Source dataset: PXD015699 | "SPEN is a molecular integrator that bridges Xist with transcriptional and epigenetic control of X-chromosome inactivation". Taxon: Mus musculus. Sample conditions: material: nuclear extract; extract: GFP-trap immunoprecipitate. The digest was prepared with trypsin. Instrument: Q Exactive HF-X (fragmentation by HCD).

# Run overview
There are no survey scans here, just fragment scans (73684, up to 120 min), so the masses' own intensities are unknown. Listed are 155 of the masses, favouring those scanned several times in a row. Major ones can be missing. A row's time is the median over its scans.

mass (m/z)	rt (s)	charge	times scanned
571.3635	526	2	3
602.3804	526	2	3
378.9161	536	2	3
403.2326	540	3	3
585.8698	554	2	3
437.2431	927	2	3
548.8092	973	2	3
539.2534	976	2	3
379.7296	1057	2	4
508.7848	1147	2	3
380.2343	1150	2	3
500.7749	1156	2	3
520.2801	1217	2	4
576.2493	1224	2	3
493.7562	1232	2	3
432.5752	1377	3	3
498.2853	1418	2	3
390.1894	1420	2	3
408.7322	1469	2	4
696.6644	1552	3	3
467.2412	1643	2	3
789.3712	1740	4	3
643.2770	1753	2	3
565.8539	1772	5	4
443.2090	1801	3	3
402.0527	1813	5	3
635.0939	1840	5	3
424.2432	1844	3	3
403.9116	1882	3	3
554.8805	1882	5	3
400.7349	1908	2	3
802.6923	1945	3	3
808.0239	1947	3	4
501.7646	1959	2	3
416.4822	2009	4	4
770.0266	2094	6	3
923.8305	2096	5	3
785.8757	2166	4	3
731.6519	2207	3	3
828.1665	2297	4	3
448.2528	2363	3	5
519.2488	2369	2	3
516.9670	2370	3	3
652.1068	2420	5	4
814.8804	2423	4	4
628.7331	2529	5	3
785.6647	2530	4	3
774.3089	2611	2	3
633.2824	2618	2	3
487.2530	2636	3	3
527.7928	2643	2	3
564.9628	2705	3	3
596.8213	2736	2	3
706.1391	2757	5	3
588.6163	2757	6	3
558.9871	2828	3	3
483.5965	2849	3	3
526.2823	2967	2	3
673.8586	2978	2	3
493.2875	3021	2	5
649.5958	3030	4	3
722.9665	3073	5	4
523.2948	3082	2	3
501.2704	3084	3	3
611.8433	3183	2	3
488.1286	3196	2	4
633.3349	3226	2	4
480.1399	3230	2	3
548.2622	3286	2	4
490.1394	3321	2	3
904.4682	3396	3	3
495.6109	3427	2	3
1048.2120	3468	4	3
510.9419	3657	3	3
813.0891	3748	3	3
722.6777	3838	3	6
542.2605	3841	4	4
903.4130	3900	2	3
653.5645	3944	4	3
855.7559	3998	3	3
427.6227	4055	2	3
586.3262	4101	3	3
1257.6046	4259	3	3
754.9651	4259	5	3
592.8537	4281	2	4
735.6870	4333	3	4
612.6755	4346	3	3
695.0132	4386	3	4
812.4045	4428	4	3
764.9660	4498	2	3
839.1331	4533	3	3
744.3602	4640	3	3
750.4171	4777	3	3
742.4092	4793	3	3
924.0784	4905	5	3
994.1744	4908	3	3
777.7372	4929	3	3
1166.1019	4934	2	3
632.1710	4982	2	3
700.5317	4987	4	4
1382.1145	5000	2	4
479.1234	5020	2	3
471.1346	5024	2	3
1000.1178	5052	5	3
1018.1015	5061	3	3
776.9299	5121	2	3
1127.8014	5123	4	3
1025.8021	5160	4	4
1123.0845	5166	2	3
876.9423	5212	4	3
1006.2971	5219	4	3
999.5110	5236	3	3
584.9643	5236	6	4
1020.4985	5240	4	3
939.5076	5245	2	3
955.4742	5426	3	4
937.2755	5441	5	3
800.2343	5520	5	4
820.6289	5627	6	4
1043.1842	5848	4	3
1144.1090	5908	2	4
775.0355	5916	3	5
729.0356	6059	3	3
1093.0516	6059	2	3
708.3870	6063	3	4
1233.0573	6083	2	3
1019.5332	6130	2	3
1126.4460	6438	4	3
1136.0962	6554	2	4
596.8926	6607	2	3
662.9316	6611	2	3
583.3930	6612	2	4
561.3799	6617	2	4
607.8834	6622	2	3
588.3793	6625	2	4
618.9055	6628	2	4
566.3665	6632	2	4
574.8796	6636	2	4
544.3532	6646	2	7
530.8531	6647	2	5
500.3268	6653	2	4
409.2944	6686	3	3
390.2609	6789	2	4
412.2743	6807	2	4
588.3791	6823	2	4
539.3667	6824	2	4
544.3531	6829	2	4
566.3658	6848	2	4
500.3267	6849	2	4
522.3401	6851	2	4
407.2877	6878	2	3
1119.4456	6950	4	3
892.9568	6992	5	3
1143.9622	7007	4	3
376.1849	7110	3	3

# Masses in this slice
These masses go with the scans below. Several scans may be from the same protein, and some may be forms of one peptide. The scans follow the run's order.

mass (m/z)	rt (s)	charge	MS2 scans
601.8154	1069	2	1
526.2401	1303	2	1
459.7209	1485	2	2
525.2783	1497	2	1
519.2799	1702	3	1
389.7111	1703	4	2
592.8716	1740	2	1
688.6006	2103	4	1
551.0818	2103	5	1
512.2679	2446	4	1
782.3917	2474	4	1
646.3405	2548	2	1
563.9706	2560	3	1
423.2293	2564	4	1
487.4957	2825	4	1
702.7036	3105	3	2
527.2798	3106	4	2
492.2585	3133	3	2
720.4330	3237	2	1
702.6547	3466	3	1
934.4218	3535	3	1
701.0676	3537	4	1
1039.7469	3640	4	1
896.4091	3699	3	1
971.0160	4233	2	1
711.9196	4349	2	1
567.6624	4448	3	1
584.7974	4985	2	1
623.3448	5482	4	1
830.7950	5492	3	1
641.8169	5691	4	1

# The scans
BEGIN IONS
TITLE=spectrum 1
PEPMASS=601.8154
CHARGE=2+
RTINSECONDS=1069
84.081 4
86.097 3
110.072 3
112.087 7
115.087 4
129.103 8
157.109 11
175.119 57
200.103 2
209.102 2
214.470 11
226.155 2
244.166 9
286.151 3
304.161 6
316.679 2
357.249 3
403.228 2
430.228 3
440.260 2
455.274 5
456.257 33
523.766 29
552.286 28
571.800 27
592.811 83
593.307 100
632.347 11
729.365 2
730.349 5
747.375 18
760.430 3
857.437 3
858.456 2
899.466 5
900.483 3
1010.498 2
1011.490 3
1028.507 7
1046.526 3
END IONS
Proposed peptide: RALDDTARER
Reliability: near certain
Next best: none found
What each peak is: 175.119 [y1+], 304.161 [y2+], 632.347 [y5+], 316.679 [y5++], 747.375 [y6+], 1046.526 [y9+], 523.766 [y9++], 456.257 [b4+], 286.151 [b5++], 899.466 [b8+], 1028.507 [b9+], 157.109 [y1-H2O+], 729.365 [y6-H2O+], 730.349 [y6-NH3+], 1010.498 [b9-H2O+], 1011.490 [b9-NH3+], 592.811 [precursor-H2O++], 593.307 [precursor-NH3++], 86.097 [imm L/I], 112.087 [imm R-NH3]

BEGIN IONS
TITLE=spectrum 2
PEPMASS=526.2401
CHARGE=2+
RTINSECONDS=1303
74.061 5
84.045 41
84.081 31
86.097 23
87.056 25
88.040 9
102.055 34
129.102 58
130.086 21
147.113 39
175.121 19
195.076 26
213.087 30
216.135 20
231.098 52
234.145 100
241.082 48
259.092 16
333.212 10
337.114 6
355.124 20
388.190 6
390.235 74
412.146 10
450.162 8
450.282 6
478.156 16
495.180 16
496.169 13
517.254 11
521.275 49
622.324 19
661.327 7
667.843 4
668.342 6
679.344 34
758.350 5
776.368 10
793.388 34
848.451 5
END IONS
Proposed peptide: EENGTMGVSK
Reliability: near certain
Next best: none found
What each peak is: 147.113 [y1+], 234.145 [y2+], 333.212 [y3+], 390.235 [y4+], 521.275 [y5+], 622.324 [y6+], 679.344 [y7+], 793.388 [y8+], 259.092 [b2+], 129.102 [y1-H2O+], 130.086 [y1-NH3+], 216.135 [y2-H2O+], 661.327 [y7-H2O+], 776.368 [y8-NH3+], 388.190 [y8-H2O++], 241.082 [b2-H2O+], 355.124 [b3-H2O+], 412.146 [b4-H2O+], 102.055 [a1+], 231.098 [a2+], 74.061 [imm T], 84.045 [imm E-H2O], 84.081 [imm K-NH3], 87.056 [imm N]

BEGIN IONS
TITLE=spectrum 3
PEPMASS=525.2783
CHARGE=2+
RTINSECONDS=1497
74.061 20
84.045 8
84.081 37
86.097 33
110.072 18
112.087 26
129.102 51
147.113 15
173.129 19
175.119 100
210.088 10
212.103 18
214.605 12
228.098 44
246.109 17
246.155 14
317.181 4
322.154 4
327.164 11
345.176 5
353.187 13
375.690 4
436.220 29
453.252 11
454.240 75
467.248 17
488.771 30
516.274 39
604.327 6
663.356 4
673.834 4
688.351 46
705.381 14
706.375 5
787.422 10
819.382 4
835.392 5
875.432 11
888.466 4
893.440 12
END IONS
Proposed peptide: GSTVTSWRR
Reliability: very likely
Next best: none found
What each peak is: 175.119 [y1+], 604.327 [y4+], 705.381 [y5+], 353.187 [y5++], 453.252 [y7++], 246.109 [b3+], 345.176 [b4+], 875.432 [b8+], 688.351 [y5-NH3+], 787.422 [y6-NH3+], 888.466 [y7-NH3+], 228.098 [b3-H2O+], 327.164 [b4-H2O+], 317.181 [a4+], 516.274 [precursor-H2O++], 74.061 [imm T], 112.087 [imm R-NH3]

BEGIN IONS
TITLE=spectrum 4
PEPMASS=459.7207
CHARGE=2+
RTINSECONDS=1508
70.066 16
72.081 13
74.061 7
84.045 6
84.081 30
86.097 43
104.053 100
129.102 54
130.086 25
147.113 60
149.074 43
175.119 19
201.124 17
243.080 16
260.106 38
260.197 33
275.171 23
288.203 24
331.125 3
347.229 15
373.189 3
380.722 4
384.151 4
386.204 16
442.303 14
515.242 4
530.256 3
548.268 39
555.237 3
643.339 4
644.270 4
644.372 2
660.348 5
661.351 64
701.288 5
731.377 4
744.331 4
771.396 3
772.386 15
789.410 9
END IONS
Proposed peptide: none found

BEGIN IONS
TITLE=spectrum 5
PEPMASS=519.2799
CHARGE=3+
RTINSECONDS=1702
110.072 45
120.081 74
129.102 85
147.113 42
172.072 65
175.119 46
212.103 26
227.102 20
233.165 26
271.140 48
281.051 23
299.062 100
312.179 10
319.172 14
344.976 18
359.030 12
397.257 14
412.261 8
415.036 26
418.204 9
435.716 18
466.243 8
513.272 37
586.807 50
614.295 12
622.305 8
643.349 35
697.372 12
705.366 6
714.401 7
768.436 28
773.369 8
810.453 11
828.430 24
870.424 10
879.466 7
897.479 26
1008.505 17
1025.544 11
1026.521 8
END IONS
Proposed peptide: NGVIFQEGGEKHLK
Reliability: near certain
Next best: none found
What each peak is: 147.113 [y1+], 397.257 [y3+], 768.436 [y7+], 897.479 [y8+], 1025.544 [y9+], 513.272 [y9++], 586.807 [y10++], 643.349 [y11++], 172.072 [b2+], 271.140 [b3+], 705.366 [b13++], 129.102 [y1-H2O+], 879.466 [y8-H2O+], 1008.505 [y9-NH3+], 110.072 [imm H], 120.081 [imm F]

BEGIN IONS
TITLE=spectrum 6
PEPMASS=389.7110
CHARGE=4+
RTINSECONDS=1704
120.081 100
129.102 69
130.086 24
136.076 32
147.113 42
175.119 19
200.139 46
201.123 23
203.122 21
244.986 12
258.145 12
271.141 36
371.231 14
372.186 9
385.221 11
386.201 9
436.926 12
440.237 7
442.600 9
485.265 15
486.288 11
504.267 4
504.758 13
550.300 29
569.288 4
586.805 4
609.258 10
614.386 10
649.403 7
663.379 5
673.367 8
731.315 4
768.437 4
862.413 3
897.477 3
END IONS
The same neutral mass as scan 5, in a different charge state and at about the same time. Shared peaks include that scan's b3+, y1+, y7+, y8+ and y10++.
Proposed peptide: NGVIFQEGGEKHLK
Reliability: very likely
Next best: none found
What each peak is: 147.113 [y1+], 768.437 [y7+], 897.477 [y8+], 586.805 [y10++], 271.141 [b3+], 129.102 [y1-H2O+], 130.086 [y1-NH3+], 440.237 [y8-H2O++], 504.267 [y9-H2O++], 504.758 [y9-NH3++], 372.186 [internal-GGEK], 120.081 [imm F]

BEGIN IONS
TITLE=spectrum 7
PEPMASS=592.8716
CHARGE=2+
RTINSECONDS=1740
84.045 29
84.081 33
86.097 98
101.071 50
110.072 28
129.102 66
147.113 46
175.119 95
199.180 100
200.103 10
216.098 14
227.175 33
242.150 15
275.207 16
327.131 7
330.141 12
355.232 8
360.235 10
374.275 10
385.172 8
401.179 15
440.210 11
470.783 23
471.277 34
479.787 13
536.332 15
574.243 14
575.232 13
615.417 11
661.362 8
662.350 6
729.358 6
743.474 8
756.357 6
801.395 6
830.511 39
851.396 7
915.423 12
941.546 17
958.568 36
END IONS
Proposed peptide: LLQSQLQVKK
Reliability: near certain
Next best: none found
What each peak is: 147.113 [y1+], 275.207 [y2+], 374.275 [y3+], 615.417 [y5+], 743.474 [y6+], 830.511 [y7+], 958.568 [y8+], 479.787 [y8++], 536.332 [y9++], 227.175 [b2+], 355.232 [b3+], 129.102 [y1-H2O+], 941.546 [y8-NH3+], 470.783 [y8-H2O++], 471.277 [y8-NH3++], 199.180 [a2+], 216.098 [internal-QS], 242.150 [internal-LQ], 84.045 [imm Q-NH3], 84.081 [imm K-NH3], 86.097 [imm L/I], 101.071 [imm Q]

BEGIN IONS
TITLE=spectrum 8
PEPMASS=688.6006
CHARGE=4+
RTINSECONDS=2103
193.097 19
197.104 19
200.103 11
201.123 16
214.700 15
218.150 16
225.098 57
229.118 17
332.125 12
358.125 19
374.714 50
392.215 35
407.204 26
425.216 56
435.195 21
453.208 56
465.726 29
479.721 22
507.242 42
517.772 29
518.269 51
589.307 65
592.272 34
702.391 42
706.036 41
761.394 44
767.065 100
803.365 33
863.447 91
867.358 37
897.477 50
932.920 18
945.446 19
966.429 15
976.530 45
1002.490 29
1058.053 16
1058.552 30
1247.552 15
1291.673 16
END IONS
Proposed peptide: IDSHPSPSHSSTVKDSLIDLKDSSAK
Reliability: very likely
Next best: none found
What each peak is: 218.150 [y2+], 392.215 [y4+], 507.242 [y5+], 374.714 [y7++], 863.447 [y8+], 976.530 [y9+], 1291.673 [y12+], 897.477 [y17++], 1058.053 [y20++], 767.065 [y22+++], 229.118 [b2+], 453.208 [b4+], 479.721 [b9++], 1002.490 [b19++], 435.195 [b4-H2O+], 803.365 [b8-H2O+], 201.123 [a2+], 425.216 [a4+], 197.104 [internal-SH-CO], 225.098 [internal-SH], 1058.552 [y20++ iso1]

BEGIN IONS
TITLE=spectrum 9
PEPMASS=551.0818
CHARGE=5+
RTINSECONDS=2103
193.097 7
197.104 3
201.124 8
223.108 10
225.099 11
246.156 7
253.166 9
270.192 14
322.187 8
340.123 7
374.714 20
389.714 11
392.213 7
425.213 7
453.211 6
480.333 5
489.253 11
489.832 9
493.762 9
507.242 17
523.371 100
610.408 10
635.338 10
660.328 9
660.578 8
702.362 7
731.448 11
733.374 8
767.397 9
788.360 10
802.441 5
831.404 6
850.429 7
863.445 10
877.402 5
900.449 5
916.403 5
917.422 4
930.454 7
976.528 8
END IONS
The same neutral mass as scan 8, at another charge and at about the same time. Shared peaks include that scan's b4+, y4+, y5+, y7++, y8+ and y9+.
Proposed peptide: IDSHPSPSHSSTVKDSLIDLKDSSAK
Reliability: very likely
Next best: none found
What each peak is: 392.213 [y4+], 507.242 [y5+], 635.338 [y6+], 374.714 [y7++], 863.445 [y8+], 976.528 [y9+], 453.211 [b4+], 788.360 [b15++], 201.124 [a2+], 425.213 [a4+], 340.123 [internal-DSH]

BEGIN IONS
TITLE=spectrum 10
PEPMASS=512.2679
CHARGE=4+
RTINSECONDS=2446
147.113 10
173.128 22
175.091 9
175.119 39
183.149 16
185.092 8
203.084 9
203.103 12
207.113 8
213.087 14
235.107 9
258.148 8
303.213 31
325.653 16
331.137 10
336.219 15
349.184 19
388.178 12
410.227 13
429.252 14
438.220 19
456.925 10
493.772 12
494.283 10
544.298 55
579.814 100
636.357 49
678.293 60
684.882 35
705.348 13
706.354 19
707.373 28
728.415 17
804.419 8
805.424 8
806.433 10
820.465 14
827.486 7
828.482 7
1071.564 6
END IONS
Proposed peptide: GGSHPNAGPLATEADRVIQR
Reliability: very likely
Next best: none found
What each peak is: 175.119 [y1+], 336.219 [y5++], 429.252 [y7++], 493.772 [y8++], 544.298 [y9++], 579.814 [y10++], 636.357 [y11++], 684.882 [y12++], 456.925 [y12+++], 678.293 [b8+], 388.178 [b9++], 331.137 [b8-NH3++]

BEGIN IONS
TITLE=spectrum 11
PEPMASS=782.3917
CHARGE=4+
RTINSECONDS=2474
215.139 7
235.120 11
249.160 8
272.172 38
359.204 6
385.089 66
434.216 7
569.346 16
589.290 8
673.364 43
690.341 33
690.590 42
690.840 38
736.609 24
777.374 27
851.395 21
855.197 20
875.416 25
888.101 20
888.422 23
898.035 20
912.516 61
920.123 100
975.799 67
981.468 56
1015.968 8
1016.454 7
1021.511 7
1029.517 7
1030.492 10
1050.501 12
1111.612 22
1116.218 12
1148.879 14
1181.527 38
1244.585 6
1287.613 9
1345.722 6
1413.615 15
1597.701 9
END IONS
Proposed peptide: LAPSPSEEPRQASGSSAEPHQAPLLSTEPR
Reliability: very likely
Next best: none found
What each peak is: 272.172 [y2+], 589.290 [y5+], 912.516 [y8+], 1111.612 [y10+], 1345.722 [y12+], 673.364 [y12++], 920.123 [y26+++], 981.468 [y28+++], 434.216 [internal-PHQA]

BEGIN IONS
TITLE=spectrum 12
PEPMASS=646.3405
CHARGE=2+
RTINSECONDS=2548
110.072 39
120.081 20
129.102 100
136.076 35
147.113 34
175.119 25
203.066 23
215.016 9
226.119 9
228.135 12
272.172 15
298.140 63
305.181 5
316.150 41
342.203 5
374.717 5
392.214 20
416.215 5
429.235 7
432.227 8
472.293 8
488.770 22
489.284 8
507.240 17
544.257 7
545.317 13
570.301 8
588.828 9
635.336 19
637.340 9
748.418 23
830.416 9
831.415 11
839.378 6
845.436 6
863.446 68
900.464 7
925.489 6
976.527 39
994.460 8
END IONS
Relative to scan 9, this peptide measures about 1459.71 Da lighter. Recurring here: scan 9's y4+, y5+, y6+, y7++, y8+ and y9+.
Proposed peptide: DSLIDLKDSSAK
Reliability: near certain
Next best: none found
What each peak is: 147.113 [y1+], 305.181 [y3+], 392.214 [y4+], 507.240 [y5+], 635.336 [y6+], 748.418 [y7+], 374.717 [y7++], 863.446 [y8+], 432.227 [y8++], 976.527 [y9+], 488.770 [y9++], 545.317 [y10++], 588.828 [y11++], 203.066 [b2+], 316.150 [b3+], 429.235 [b4+], 544.257 [b5+], 900.464 [b8+], 129.102 [y1-H2O+], 845.436 [y8-H2O+], 298.140 [b3-H2O+], 637.340 [precursor-H2O++], 342.203 [internal-LID]

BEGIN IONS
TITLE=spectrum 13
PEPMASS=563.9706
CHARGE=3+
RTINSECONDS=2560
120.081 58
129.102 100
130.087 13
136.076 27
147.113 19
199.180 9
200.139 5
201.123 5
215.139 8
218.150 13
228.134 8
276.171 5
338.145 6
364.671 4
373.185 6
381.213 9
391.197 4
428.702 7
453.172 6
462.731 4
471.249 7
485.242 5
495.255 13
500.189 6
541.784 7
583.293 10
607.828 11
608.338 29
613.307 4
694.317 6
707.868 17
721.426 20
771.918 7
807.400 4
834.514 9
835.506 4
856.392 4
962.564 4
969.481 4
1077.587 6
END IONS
Proposed peptide: FKAEHDQLLLNYAK
Reliability: near certain
Next best: none found
What each peak is: 147.113 [y1+], 218.150 [y2+], 381.213 [y3+], 495.255 [y4+], 608.338 [y5+], 721.426 [y6+], 834.514 [y7+], 962.564 [y8+], 1077.587 [y9+], 607.828 [y10++], 707.868 [y12++], 771.918 [y13++], 276.171 [b2+], 613.307 [b5+], 364.671 [b6++], 856.392 [b7+], 428.702 [b7++], 969.481 [b8+], 485.242 [b8++], 541.784 [b9++], 129.102 [y1-H2O+], 130.087 [y1-NH3+], 200.139 [y2-H2O+], 201.123 [y2-NH3+], 228.134 [internal-LN], 338.145 [internal-AEH], 391.197 [internal-LNY], 453.172 [internal-AEHD], 120.081 [imm F], 136.076 [imm Y]

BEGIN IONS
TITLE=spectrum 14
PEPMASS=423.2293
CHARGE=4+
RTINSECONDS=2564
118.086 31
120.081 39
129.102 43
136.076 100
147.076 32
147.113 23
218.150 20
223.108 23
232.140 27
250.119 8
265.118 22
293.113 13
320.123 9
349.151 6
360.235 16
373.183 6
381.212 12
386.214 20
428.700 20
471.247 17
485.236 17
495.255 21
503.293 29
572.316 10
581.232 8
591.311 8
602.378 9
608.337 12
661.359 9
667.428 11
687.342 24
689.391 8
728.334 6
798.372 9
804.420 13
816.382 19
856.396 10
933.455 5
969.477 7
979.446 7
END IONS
The same neutral mass as scan 13, at another charge and at about the same time. The peaks in common include that scan's b7+, b7++, b8+, y1+, y2+, y3+, y4+ and y5+.
Proposed peptide: FKAEHDQLLLNYAK
Reliability: near certain
Next best: none found
What each peak is: 147.113 [y1+], 218.150 [y2+], 381.212 [y3+], 495.255 [y4+], 608.337 [y5+], 728.334 [b6+], 856.396 [b7+], 428.700 [b7++], 969.477 [b8+], 129.102 [y1-H2O+], 591.311 [y5-NH3+], 349.151 [internal-NYA], 120.081 [imm F], 136.076 [imm Y]

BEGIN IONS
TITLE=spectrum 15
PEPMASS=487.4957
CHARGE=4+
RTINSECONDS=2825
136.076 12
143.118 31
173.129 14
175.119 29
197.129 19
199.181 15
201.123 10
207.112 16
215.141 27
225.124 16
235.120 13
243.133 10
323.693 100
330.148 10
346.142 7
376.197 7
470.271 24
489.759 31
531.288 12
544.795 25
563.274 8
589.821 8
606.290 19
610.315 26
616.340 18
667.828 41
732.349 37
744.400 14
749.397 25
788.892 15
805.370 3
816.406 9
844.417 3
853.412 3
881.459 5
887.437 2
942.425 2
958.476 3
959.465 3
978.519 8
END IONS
Proposed peptide: IQELEDMLAKERDNSR
Reliability: near certain
Next best: none found
What each peak is: 175.119 [y1+], 376.197 [y3+], 544.795 [y9++], 610.315 [y10++], 667.828 [y11++], 732.349 [y12++], 788.892 [y13++], 853.412 [y14++], 887.437 [y7-NH3+], 958.476 [y8-NH3+], 225.124 [b2-NH3+]
Likely co-fragmented peptide: GILSLPHQASPVSR (3+, m/z 487.94): 616.340 [y6+], 744.400 [y7+], 881.459 [y8+], 978.519 [y9+]

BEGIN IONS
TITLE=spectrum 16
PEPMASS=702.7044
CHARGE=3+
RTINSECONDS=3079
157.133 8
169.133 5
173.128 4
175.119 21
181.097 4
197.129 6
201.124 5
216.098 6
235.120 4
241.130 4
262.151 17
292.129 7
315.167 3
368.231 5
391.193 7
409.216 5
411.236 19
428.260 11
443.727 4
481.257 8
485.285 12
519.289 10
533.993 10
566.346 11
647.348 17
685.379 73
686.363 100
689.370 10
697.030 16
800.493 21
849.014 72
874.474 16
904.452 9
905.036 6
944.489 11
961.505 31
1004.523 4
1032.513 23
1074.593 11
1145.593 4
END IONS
Proposed peptide: MRIESLSSQLSNLQKESR
Reliability: near certain
Next best: none found
What each peak is: 175.119 [y1+], 262.151 [y2+], 391.193 [y3+], 519.289 [y4+], 647.348 [y5+], 874.474 [y7+], 961.505 [y8+], 481.257 [y8++], 1074.593 [y9+], 409.216 [b7++], 904.452 [b8+], 1032.513 [b9+], 1145.593 [b10+], 443.727 [b8-H2O++], 1004.523 [a9+], 697.030 [precursor-NH3+++], 315.167 [internal-LSN]

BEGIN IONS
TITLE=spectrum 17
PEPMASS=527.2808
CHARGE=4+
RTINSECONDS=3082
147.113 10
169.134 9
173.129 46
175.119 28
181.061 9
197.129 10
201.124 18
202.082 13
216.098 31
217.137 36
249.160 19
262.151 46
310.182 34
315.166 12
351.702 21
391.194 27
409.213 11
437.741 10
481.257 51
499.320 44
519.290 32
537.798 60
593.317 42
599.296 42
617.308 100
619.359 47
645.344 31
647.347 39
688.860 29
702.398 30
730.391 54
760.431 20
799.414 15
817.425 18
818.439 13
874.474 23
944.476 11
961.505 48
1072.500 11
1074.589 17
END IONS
Same neutral mass as scan 16, in a different charge state and at about the same time. The peaks in common include that scan's y2+, y3+, y4+, y5+, y7+, y8+, y8++ and y9+.
Proposed peptide: MRIESLSSQLSNLQKESR
Reliability: near certain
Next best: none found
What each peak is: 175.119 [y1+], 262.151 [y2+], 391.194 [y3+], 519.290 [y4+], 647.347 [y5+], 760.431 [y6+], 874.474 [y7+], 437.741 [y7++], 961.505 [y8+], 481.257 [y8++], 1074.589 [y9+], 537.798 [y9++], 645.344 [y11++], 688.860 [y12++], 617.308 [b5+], 730.391 [b6+], 817.425 [b7+], 409.213 [b7++], 944.476 [y8-NH3+], 593.317 [y10-NH3++], 599.296 [b5-H2O+], 799.414 [b7-H2O+], 702.398 [a6+], 173.129 [internal-SL-CO], 201.124 [internal-SL], 202.082 [internal-SN], 216.098 [internal-SQ], 315.166 [internal-LSN]

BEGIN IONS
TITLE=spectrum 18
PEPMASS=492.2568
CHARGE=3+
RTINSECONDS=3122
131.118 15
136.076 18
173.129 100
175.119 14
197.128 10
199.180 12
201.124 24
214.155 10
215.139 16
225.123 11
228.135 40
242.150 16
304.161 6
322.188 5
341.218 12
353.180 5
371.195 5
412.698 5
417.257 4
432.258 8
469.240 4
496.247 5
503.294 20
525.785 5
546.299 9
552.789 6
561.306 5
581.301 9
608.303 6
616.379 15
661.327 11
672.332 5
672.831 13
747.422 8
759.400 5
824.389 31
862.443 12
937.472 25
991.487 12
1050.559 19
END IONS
Relative to scan 15, the neutral mass is about 472.21 Da lighter. Recurring here: scan 15's y1+. Moved by the same mass, divided by the ion's charge: scan 15's y12++ to 496.247 (y8++ here), y13++ to 552.789 (y9++ here).
Proposed peptide: IQELEDMLAKER
Reliability: near certain
Next best: none found
What each peak is: 175.119 [y1+], 304.161 [y2+], 432.258 [y3+], 503.294 [y4+], 616.379 [y5+], 747.422 [y6+], 862.443 [y7+], 991.487 [y8+], 496.247 [y8++], 552.789 [y9++], 242.150 [b2+], 371.195 [b3+], 608.303 [y10-H2O++], 672.332 [y11-H2O++], 672.831 [y11-NH3++], 225.123 [b2-NH3+], 353.180 [b3-H2O+], 214.155 [a2+]

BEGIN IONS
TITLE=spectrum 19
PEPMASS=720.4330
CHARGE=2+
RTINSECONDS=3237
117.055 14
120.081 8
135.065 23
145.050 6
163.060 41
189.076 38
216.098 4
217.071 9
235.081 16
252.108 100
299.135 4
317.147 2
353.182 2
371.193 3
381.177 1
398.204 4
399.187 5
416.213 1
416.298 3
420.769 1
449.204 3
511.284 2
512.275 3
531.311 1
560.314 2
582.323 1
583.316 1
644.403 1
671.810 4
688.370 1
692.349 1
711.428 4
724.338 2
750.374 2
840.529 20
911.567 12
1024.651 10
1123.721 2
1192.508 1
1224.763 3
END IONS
Proposed peptide: QSTVLAPVIDLKR
Reliability: near certain
Next best: none found
What each peak is: 416.298 [y3+], 644.403 [y5+], 840.529 [y7+], 420.769 [y7++], 911.567 [y8+], 1024.651 [y9+], 1123.721 [y10+], 1224.763 [y11+], 216.098 [b2+], 317.147 [b3+], 416.213 [b4+], 299.135 [b3-H2O+], 398.204 [b4-H2O+], 399.187 [b4-NH3+], 511.284 [b5-H2O+], 512.275 [b5-NH3+], 582.323 [b6-H2O+], 711.428 [precursor-H2O++]

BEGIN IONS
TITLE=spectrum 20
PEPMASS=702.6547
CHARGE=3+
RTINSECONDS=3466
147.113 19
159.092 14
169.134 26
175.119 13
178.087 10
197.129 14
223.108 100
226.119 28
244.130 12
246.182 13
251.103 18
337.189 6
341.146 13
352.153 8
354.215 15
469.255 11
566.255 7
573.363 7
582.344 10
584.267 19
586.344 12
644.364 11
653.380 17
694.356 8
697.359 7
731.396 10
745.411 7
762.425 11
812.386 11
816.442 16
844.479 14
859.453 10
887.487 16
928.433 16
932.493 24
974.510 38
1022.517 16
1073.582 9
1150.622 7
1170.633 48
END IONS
Proposed peptide: SYTMDDGWKYNGDVEVVK
Reliability: near certain
Next best: none found
What each peak is: 147.113 [y1+], 246.182 [y2+], 573.363 [y5+], 745.411 [y7+], 859.453 [y8+], 1022.517 [y9+], 1150.622 [y10+], 697.359 [y12++], 812.386 [y14++], 928.433 [y16++], 251.103 [b2+], 352.153 [b3+], 223.108 [a2+], 159.092 [imm W]
Likely co-fragmented peptide: KDPNEPQKPVSAYALFFR (3+, m/z 703.04): 175.119 [y1+], 244.130 [b2+], 469.255 [y3+], 582.344 [y4+], 584.267 [b5+], 653.380 [y5+], 816.442 [y6+], 974.510 [y8+], 1073.582 [y9+], 1170.633 [y10+]

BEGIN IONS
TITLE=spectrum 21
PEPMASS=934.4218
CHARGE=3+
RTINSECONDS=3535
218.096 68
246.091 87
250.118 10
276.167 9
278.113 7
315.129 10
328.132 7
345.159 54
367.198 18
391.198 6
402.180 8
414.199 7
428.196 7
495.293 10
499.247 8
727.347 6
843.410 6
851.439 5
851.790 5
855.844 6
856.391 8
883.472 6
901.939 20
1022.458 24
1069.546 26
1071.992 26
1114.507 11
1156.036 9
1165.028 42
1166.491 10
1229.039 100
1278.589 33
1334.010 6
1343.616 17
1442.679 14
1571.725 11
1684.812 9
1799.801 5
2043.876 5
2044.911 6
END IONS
Proposed peptide: NMVGAGEVDEDLEVETKEECEKYGK
Reliability: near certain
Next best: none found
What each peak is: 367.198 [y3+], 495.293 [y4+], 727.347 [y6+], 856.391 [y7+], 1343.616 [y11+], 1442.679 [y12+], 1571.725 [y13+], 1684.812 [y14+], 1022.458 [y17++], 1071.992 [y18++], 1165.028 [y20++], 1278.589 [y23++], 246.091 [b2+], 345.159 [b3+], 402.180 [b4+], 328.132 [b3-NH3+], 218.096 [a2+], 315.129 [internal-GAGE]

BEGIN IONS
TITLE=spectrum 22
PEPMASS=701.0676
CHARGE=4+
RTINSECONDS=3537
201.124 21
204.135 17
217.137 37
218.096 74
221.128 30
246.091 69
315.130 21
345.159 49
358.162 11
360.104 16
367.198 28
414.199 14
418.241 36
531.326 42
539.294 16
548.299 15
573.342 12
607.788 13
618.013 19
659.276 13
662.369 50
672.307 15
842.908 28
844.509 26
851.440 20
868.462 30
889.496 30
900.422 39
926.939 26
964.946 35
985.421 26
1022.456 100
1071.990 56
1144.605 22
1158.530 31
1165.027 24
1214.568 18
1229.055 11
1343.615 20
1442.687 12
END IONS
Same neutral mass as scan 21, in a different charge state and at about the same time. Recurring here: scan 21's b2+, b3+, y3+, y11+, y12+, y17++, y18++ and y20++.
Proposed peptide: NMVGAGEVDEDLEVETKEECEKYGK
Reliability: near certain
Next best: none found
What each peak is: 204.135 [y2+], 367.198 [y3+], 985.421 [y8+], 1214.568 [y10+], 607.788 [y10++], 1343.615 [y11+], 672.307 [y11++], 1442.687 [y12+], 842.908 [y14++], 900.422 [y15++], 964.946 [y16++], 1022.456 [y17++], 1071.990 [y18++], 1165.027 [y20++], 1229.055 [y22++], 246.091 [b2+], 345.159 [b3+], 659.276 [b7+], 218.096 [a2+], 315.130 [internal-GAGE], 358.162 [internal-EDL], 360.104 [internal-DED]

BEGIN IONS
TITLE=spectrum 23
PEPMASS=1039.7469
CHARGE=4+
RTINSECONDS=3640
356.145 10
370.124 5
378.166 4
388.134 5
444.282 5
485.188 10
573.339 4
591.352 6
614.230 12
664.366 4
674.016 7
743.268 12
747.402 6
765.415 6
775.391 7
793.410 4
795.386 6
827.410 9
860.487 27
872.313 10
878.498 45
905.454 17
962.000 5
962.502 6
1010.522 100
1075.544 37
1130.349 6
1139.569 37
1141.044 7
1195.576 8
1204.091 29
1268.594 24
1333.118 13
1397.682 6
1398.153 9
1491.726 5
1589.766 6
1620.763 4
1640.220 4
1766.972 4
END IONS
Proposed peptide: STVFKTTIPEEEEEEEEEPIGVAVEEERFHQQGAPR
Reliability: very likely
Next best: none found
What each peak is: 793.410 [y7+], 827.410 [y14++], 905.454 [y16++], 962.000 [y17++], 1010.522 [y18++], 674.016 [y18+++], 1139.569 [y20++], 1204.091 [y21++], 1268.594 [y22++], 1333.118 [y23++], 664.366 [b6+], 765.415 [b7+], 878.498 [b8+], 1491.726 [b13+], 1620.763 [b14+], 1195.576 [y21-NH3++], 747.402 [b7-H2O+], 860.487 [b8-H2O+], 356.145 [internal-PEE], 370.124 [internal-EEE-H2O], 388.134 [internal-EEE], 444.282 [internal-KTTI], 485.188 [internal-PEEE], 614.230 [internal-PEEEE], 962.502 [y17++ iso1]

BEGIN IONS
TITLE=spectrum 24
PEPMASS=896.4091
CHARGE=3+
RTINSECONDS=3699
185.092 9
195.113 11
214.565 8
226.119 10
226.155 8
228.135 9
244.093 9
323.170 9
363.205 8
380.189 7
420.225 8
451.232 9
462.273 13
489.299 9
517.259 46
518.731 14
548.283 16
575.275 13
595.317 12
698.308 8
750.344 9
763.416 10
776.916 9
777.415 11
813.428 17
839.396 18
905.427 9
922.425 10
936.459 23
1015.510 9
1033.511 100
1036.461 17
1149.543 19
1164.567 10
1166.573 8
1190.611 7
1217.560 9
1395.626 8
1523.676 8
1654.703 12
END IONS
Proposed peptide: VGDWQHAQNIMDQMPPYYAASHK
Reliability: very likely
Next best: none found
What each peak is: 839.396 [y7+], 936.459 [y8+], 1033.511 [y9+], 517.259 [y9++], 1164.567 [y10+], 922.425 [b8+], 1036.461 [b9+], 518.731 [b9++], 1149.543 [b10+], 575.275 [b10++], 1395.626 [b12+], 698.308 [b12++], 1523.676 [b13+], 1654.703 [b14+], 1015.510 [y9-H2O+], 195.113 [internal-PP], 228.135 [internal-NI], 244.093 [internal-DQ]

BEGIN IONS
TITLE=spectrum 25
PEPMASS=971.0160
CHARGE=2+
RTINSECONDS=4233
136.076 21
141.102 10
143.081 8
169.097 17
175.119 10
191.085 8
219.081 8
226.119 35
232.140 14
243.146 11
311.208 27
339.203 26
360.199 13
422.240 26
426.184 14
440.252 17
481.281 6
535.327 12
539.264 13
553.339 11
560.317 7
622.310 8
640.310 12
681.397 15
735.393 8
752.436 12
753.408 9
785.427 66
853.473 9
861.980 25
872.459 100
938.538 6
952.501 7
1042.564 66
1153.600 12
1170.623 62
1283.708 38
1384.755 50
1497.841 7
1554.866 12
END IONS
Proposed peptide: SMPAGLTLQAVSPQSLQGR
Reliability: near certain
Next best: none found
What each peak is: 175.119 [y1+], 232.140 [y2+], 360.199 [y3+], 560.317 [y5+], 785.427 [y7+], 872.459 [y8+], 1042.564 [y10+], 1170.623 [y11+], 1283.708 [y12+], 1384.755 [y13+], 1497.841 [y14+], 1554.866 [y15+], 861.980 [y17++], 219.081 [b2+], 1153.600 [y11-NH3+], 853.473 [y17-NH3++], 426.184 [b5-H2O+], 539.264 [b6-H2O+], 640.310 [b7-H2O+], 952.501 [b10-H2O+], 191.085 [a2+], 141.102 [internal-PA-CO], 169.097 [internal-PA], 226.119 [internal-PQ], 339.203 [internal-PAGL], 440.252 [internal-PAGLT]

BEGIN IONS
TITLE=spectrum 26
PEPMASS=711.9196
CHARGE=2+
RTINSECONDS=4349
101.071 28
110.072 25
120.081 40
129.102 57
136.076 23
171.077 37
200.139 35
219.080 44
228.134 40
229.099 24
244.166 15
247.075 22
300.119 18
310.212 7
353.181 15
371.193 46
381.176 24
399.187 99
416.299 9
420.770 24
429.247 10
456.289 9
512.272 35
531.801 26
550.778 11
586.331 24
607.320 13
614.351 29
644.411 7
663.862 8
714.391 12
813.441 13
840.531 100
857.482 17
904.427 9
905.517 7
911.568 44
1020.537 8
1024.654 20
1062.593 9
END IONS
Compared with scan 19, the neutral mass is about 17.03 Da lighter. The peaks in common include that scan's y3+, y5+, y7+, y7++, y8+ and y9+. Shifted by that mass: scan 19's b3+ to 300.119, b4+ to 399.187.
Proposed peptide: (-17.03)-QSTVLAPVIDLKR
Reliability: near certain
Next best: none found
What each peak is: 416.299 [y3+], 644.411 [y5+], 840.531 [y7+], 420.770 [y7++], 911.568 [y8+], 456.289 [y8++], 1024.654 [y9+], 300.119 [b3+], 399.187 [b4+], 512.272 [b5+], 381.176 [b4-H2O+], 171.077 [a2+], 371.193 [a4+], 310.212 [internal-PVI], 101.071 [imm Q]

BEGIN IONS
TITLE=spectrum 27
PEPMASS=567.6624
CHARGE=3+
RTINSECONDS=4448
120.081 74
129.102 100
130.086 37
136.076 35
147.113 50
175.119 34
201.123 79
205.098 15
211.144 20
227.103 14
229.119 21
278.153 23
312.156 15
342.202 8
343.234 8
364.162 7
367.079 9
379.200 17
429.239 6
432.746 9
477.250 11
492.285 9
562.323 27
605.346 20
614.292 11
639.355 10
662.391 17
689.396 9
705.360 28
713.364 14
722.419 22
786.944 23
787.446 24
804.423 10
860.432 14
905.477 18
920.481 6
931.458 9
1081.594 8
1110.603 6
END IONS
Proposed peptide: KENGLRDILAVLTMK
Reliability: near certain
Next best: none found
What each peak is: 147.113 [y1+], 278.153 [y2+], 379.200 [y3+], 492.285 [y4+], 662.391 [y6+], 722.419 [y13++], 786.944 [y14++], 605.346 [b11++], 129.102 [y1-H2O+], 130.086 [y1-NH3+], 342.202 [internal-DIL], 787.446 [y14++ iso1]

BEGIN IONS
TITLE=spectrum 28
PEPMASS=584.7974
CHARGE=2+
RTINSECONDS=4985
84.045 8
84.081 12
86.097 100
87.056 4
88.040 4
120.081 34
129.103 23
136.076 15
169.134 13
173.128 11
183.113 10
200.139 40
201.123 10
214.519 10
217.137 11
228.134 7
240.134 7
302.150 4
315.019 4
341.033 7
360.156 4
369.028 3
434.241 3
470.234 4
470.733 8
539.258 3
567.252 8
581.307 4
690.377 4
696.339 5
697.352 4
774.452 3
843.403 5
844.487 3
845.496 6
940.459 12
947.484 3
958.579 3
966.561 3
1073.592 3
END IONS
Proposed peptide: unassigned

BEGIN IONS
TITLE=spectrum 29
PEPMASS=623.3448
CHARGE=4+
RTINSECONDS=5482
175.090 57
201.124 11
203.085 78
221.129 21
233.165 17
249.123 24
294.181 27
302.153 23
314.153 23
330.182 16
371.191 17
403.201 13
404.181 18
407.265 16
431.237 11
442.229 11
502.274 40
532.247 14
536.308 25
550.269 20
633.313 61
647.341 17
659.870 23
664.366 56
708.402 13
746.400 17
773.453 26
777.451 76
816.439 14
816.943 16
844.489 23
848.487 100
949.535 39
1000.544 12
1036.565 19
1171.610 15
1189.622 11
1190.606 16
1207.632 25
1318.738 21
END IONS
Proposed peptide: LKDALLDHDLALPLCLLMAQQR
Reliability: very likely
Next best: none found
What each peak is: 431.237 [y3+], 502.274 [y4+], 633.313 [y5+], 746.400 [y6+], 1318.738 [b12+], 659.870 [b12++], 708.402 [b13++], 816.439 [b15++], 816.943 [b15++ iso1]

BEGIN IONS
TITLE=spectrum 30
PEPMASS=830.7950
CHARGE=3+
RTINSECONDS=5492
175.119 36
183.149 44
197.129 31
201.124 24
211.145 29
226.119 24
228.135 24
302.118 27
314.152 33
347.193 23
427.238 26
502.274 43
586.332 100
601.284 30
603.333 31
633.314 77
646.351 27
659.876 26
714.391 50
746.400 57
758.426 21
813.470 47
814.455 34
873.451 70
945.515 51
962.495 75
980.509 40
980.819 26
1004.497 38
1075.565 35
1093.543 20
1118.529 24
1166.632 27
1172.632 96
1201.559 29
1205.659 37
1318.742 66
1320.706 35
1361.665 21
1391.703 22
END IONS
Same neutral mass as scan 29, in a different charge state and at about the same time. The peaks in common include that scan's b12+, b12++, y4+, y5+ and y6+.
Proposed peptide: LKDALLDHDLALPLCLLMAQQR
Reliability: very likely
Next best: none found
What each peak is: 175.119 [y1+], 502.274 [y4+], 633.314 [y5+], 746.400 [y6+], 962.495 [y8+], 1172.632 [y10+], 1205.659 [b11+], 603.333 [b11++], 1318.742 [b12+], 659.876 [b12++], 314.152 [internal-PLC], 427.238 [internal-LPLC]

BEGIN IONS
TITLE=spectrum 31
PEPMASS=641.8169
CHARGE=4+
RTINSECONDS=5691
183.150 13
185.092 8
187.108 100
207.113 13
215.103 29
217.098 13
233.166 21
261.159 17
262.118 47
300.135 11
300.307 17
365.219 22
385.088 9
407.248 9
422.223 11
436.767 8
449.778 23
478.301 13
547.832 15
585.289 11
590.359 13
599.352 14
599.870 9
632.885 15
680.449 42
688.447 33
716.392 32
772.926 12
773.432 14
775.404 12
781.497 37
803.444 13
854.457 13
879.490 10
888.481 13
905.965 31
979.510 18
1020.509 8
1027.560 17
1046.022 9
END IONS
Proposed peptide: DVFNMFCYLGPHLSHDPILFAK
Reliability: very likely
Next best: none found
What each peak is: 365.219 [y3+], 478.301 [y4+], 688.447 [y6+], 1027.560 [y9+], 716.392 [y13++], 772.926 [y14++], 854.457 [y15++], 905.965 [y16++], 979.510 [y17++], 215.103 [b2+], 187.108 [a2+], 233.166 [internal-LF-CO], 261.159 [internal-LF], 262.118 [internal-FN], 773.432 [y14++ iso1]

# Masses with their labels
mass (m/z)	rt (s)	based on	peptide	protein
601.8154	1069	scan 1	RALDDTARER	Lmnb1
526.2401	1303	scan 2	EENGTMGVSK	Thoc2
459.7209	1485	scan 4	unassigned	-
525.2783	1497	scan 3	GSTVTSWRR	Lmo7
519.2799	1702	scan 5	NGVIFQEGGEKHLK	Thoc2
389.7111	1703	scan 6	NGVIFQEGGEKHLK	Thoc2
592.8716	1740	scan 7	LLQSQLQVKK	Rbm17
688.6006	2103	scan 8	IDSHPSPSHSSTVKDSLIDLKDSSAK	Thoc2
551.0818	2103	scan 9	IDSHPSPSHSSTVKDSLIDLKDSSAK	Thoc2
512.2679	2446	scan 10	GGSHPNAGPLATEADRVIQR	Plekha5
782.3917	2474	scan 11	LAPSPSEEPRQASGSSAEPHQAPLLSTEPR	Lmo7
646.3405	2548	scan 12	DSLIDLKDSSAK	Thoc2
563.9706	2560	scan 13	FKAEHDQLLLNYAK	Lmnb1
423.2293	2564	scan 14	FKAEHDQLLLNYAK	Lmnb1
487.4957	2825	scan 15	IQELEDMLAKERDNSR	Lmnb1
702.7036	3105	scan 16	MRIESLSSQLSNLQKESR	Lmnb1
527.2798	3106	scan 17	MRIESLSSQLSNLQKESR	Lmnb1
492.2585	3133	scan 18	IQELEDMLAKER	Lmnb1
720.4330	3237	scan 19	QSTVLAPVIDLKR	Rbm17
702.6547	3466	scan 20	SYTMDDGWKYNGDVEVVK	Lmo7
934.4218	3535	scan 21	NMVGAGEVDEDLEVETKEECEKYGK	Rbm17
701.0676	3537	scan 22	NMVGAGEVDEDLEVETKEECEKYGK	Rbm17
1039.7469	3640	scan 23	STVFKTTIPEEEEEEEEEPIGVAVEEERFHQQGAPR	Lmnb1
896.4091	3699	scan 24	VGDWQHAQNIMDQMPPYYAASHK	Thoc2
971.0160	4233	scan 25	SMPAGLTLQAVSPQSLQGR	Plekha5
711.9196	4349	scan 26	(-17.03)-QSTVLAPVIDLKR	Rbm17
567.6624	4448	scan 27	KENGLRDILAVLTMK	Hspa14
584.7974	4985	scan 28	unassigned	-
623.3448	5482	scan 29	LKDALLDHDLALPLCLLMAQQR	Thoc2
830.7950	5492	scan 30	LKDALLDHDLALPLCLLMAQQR	Thoc2
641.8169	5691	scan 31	DVFNMFCYLGPHLSHDPILFAK	Thoc2

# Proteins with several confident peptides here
- Scans 1, 13, 14, 15, 16, 17, 18 and 23: 6 peptides of Lamin-B1 (Lmnb1, P14733). These scans cover residues 92-101, 111-124, 299-316, 322-337 and 544-579 of its 588 residues.
- Scans 2, 5, 6, 8, 9, 12, 24, 29, 30 and 31: 7 peptides of THO complex subunit 2 (Thoc2, B1AZI6). These scans cover residues 355-377, 430-451, 729-764, 1412-1437 and 1502-1511 of its 1594 residues.
- Scans 3, 11 and 20: 3 peptides of LIM domain only 7 (Lmo7, E9PYF4). These scans cover residues 740-748, 819-848 and 925-942 of its 1699 residues.
- Scans 7, 19, 21, 22 and 26: 3 peptides of Splicing factor 45 (Rbm17, Q8JZX4). These scans cover residues 25-34, 47-59 and 315-339 of its 405 residues.
- Scans 10 and 25: 2 peptides of Pleckstrin homology domain containing, family A member 5 (Plekha5, E9Q6H8). These scans cover residues 395-414 and 602-620 of its 1269 residues.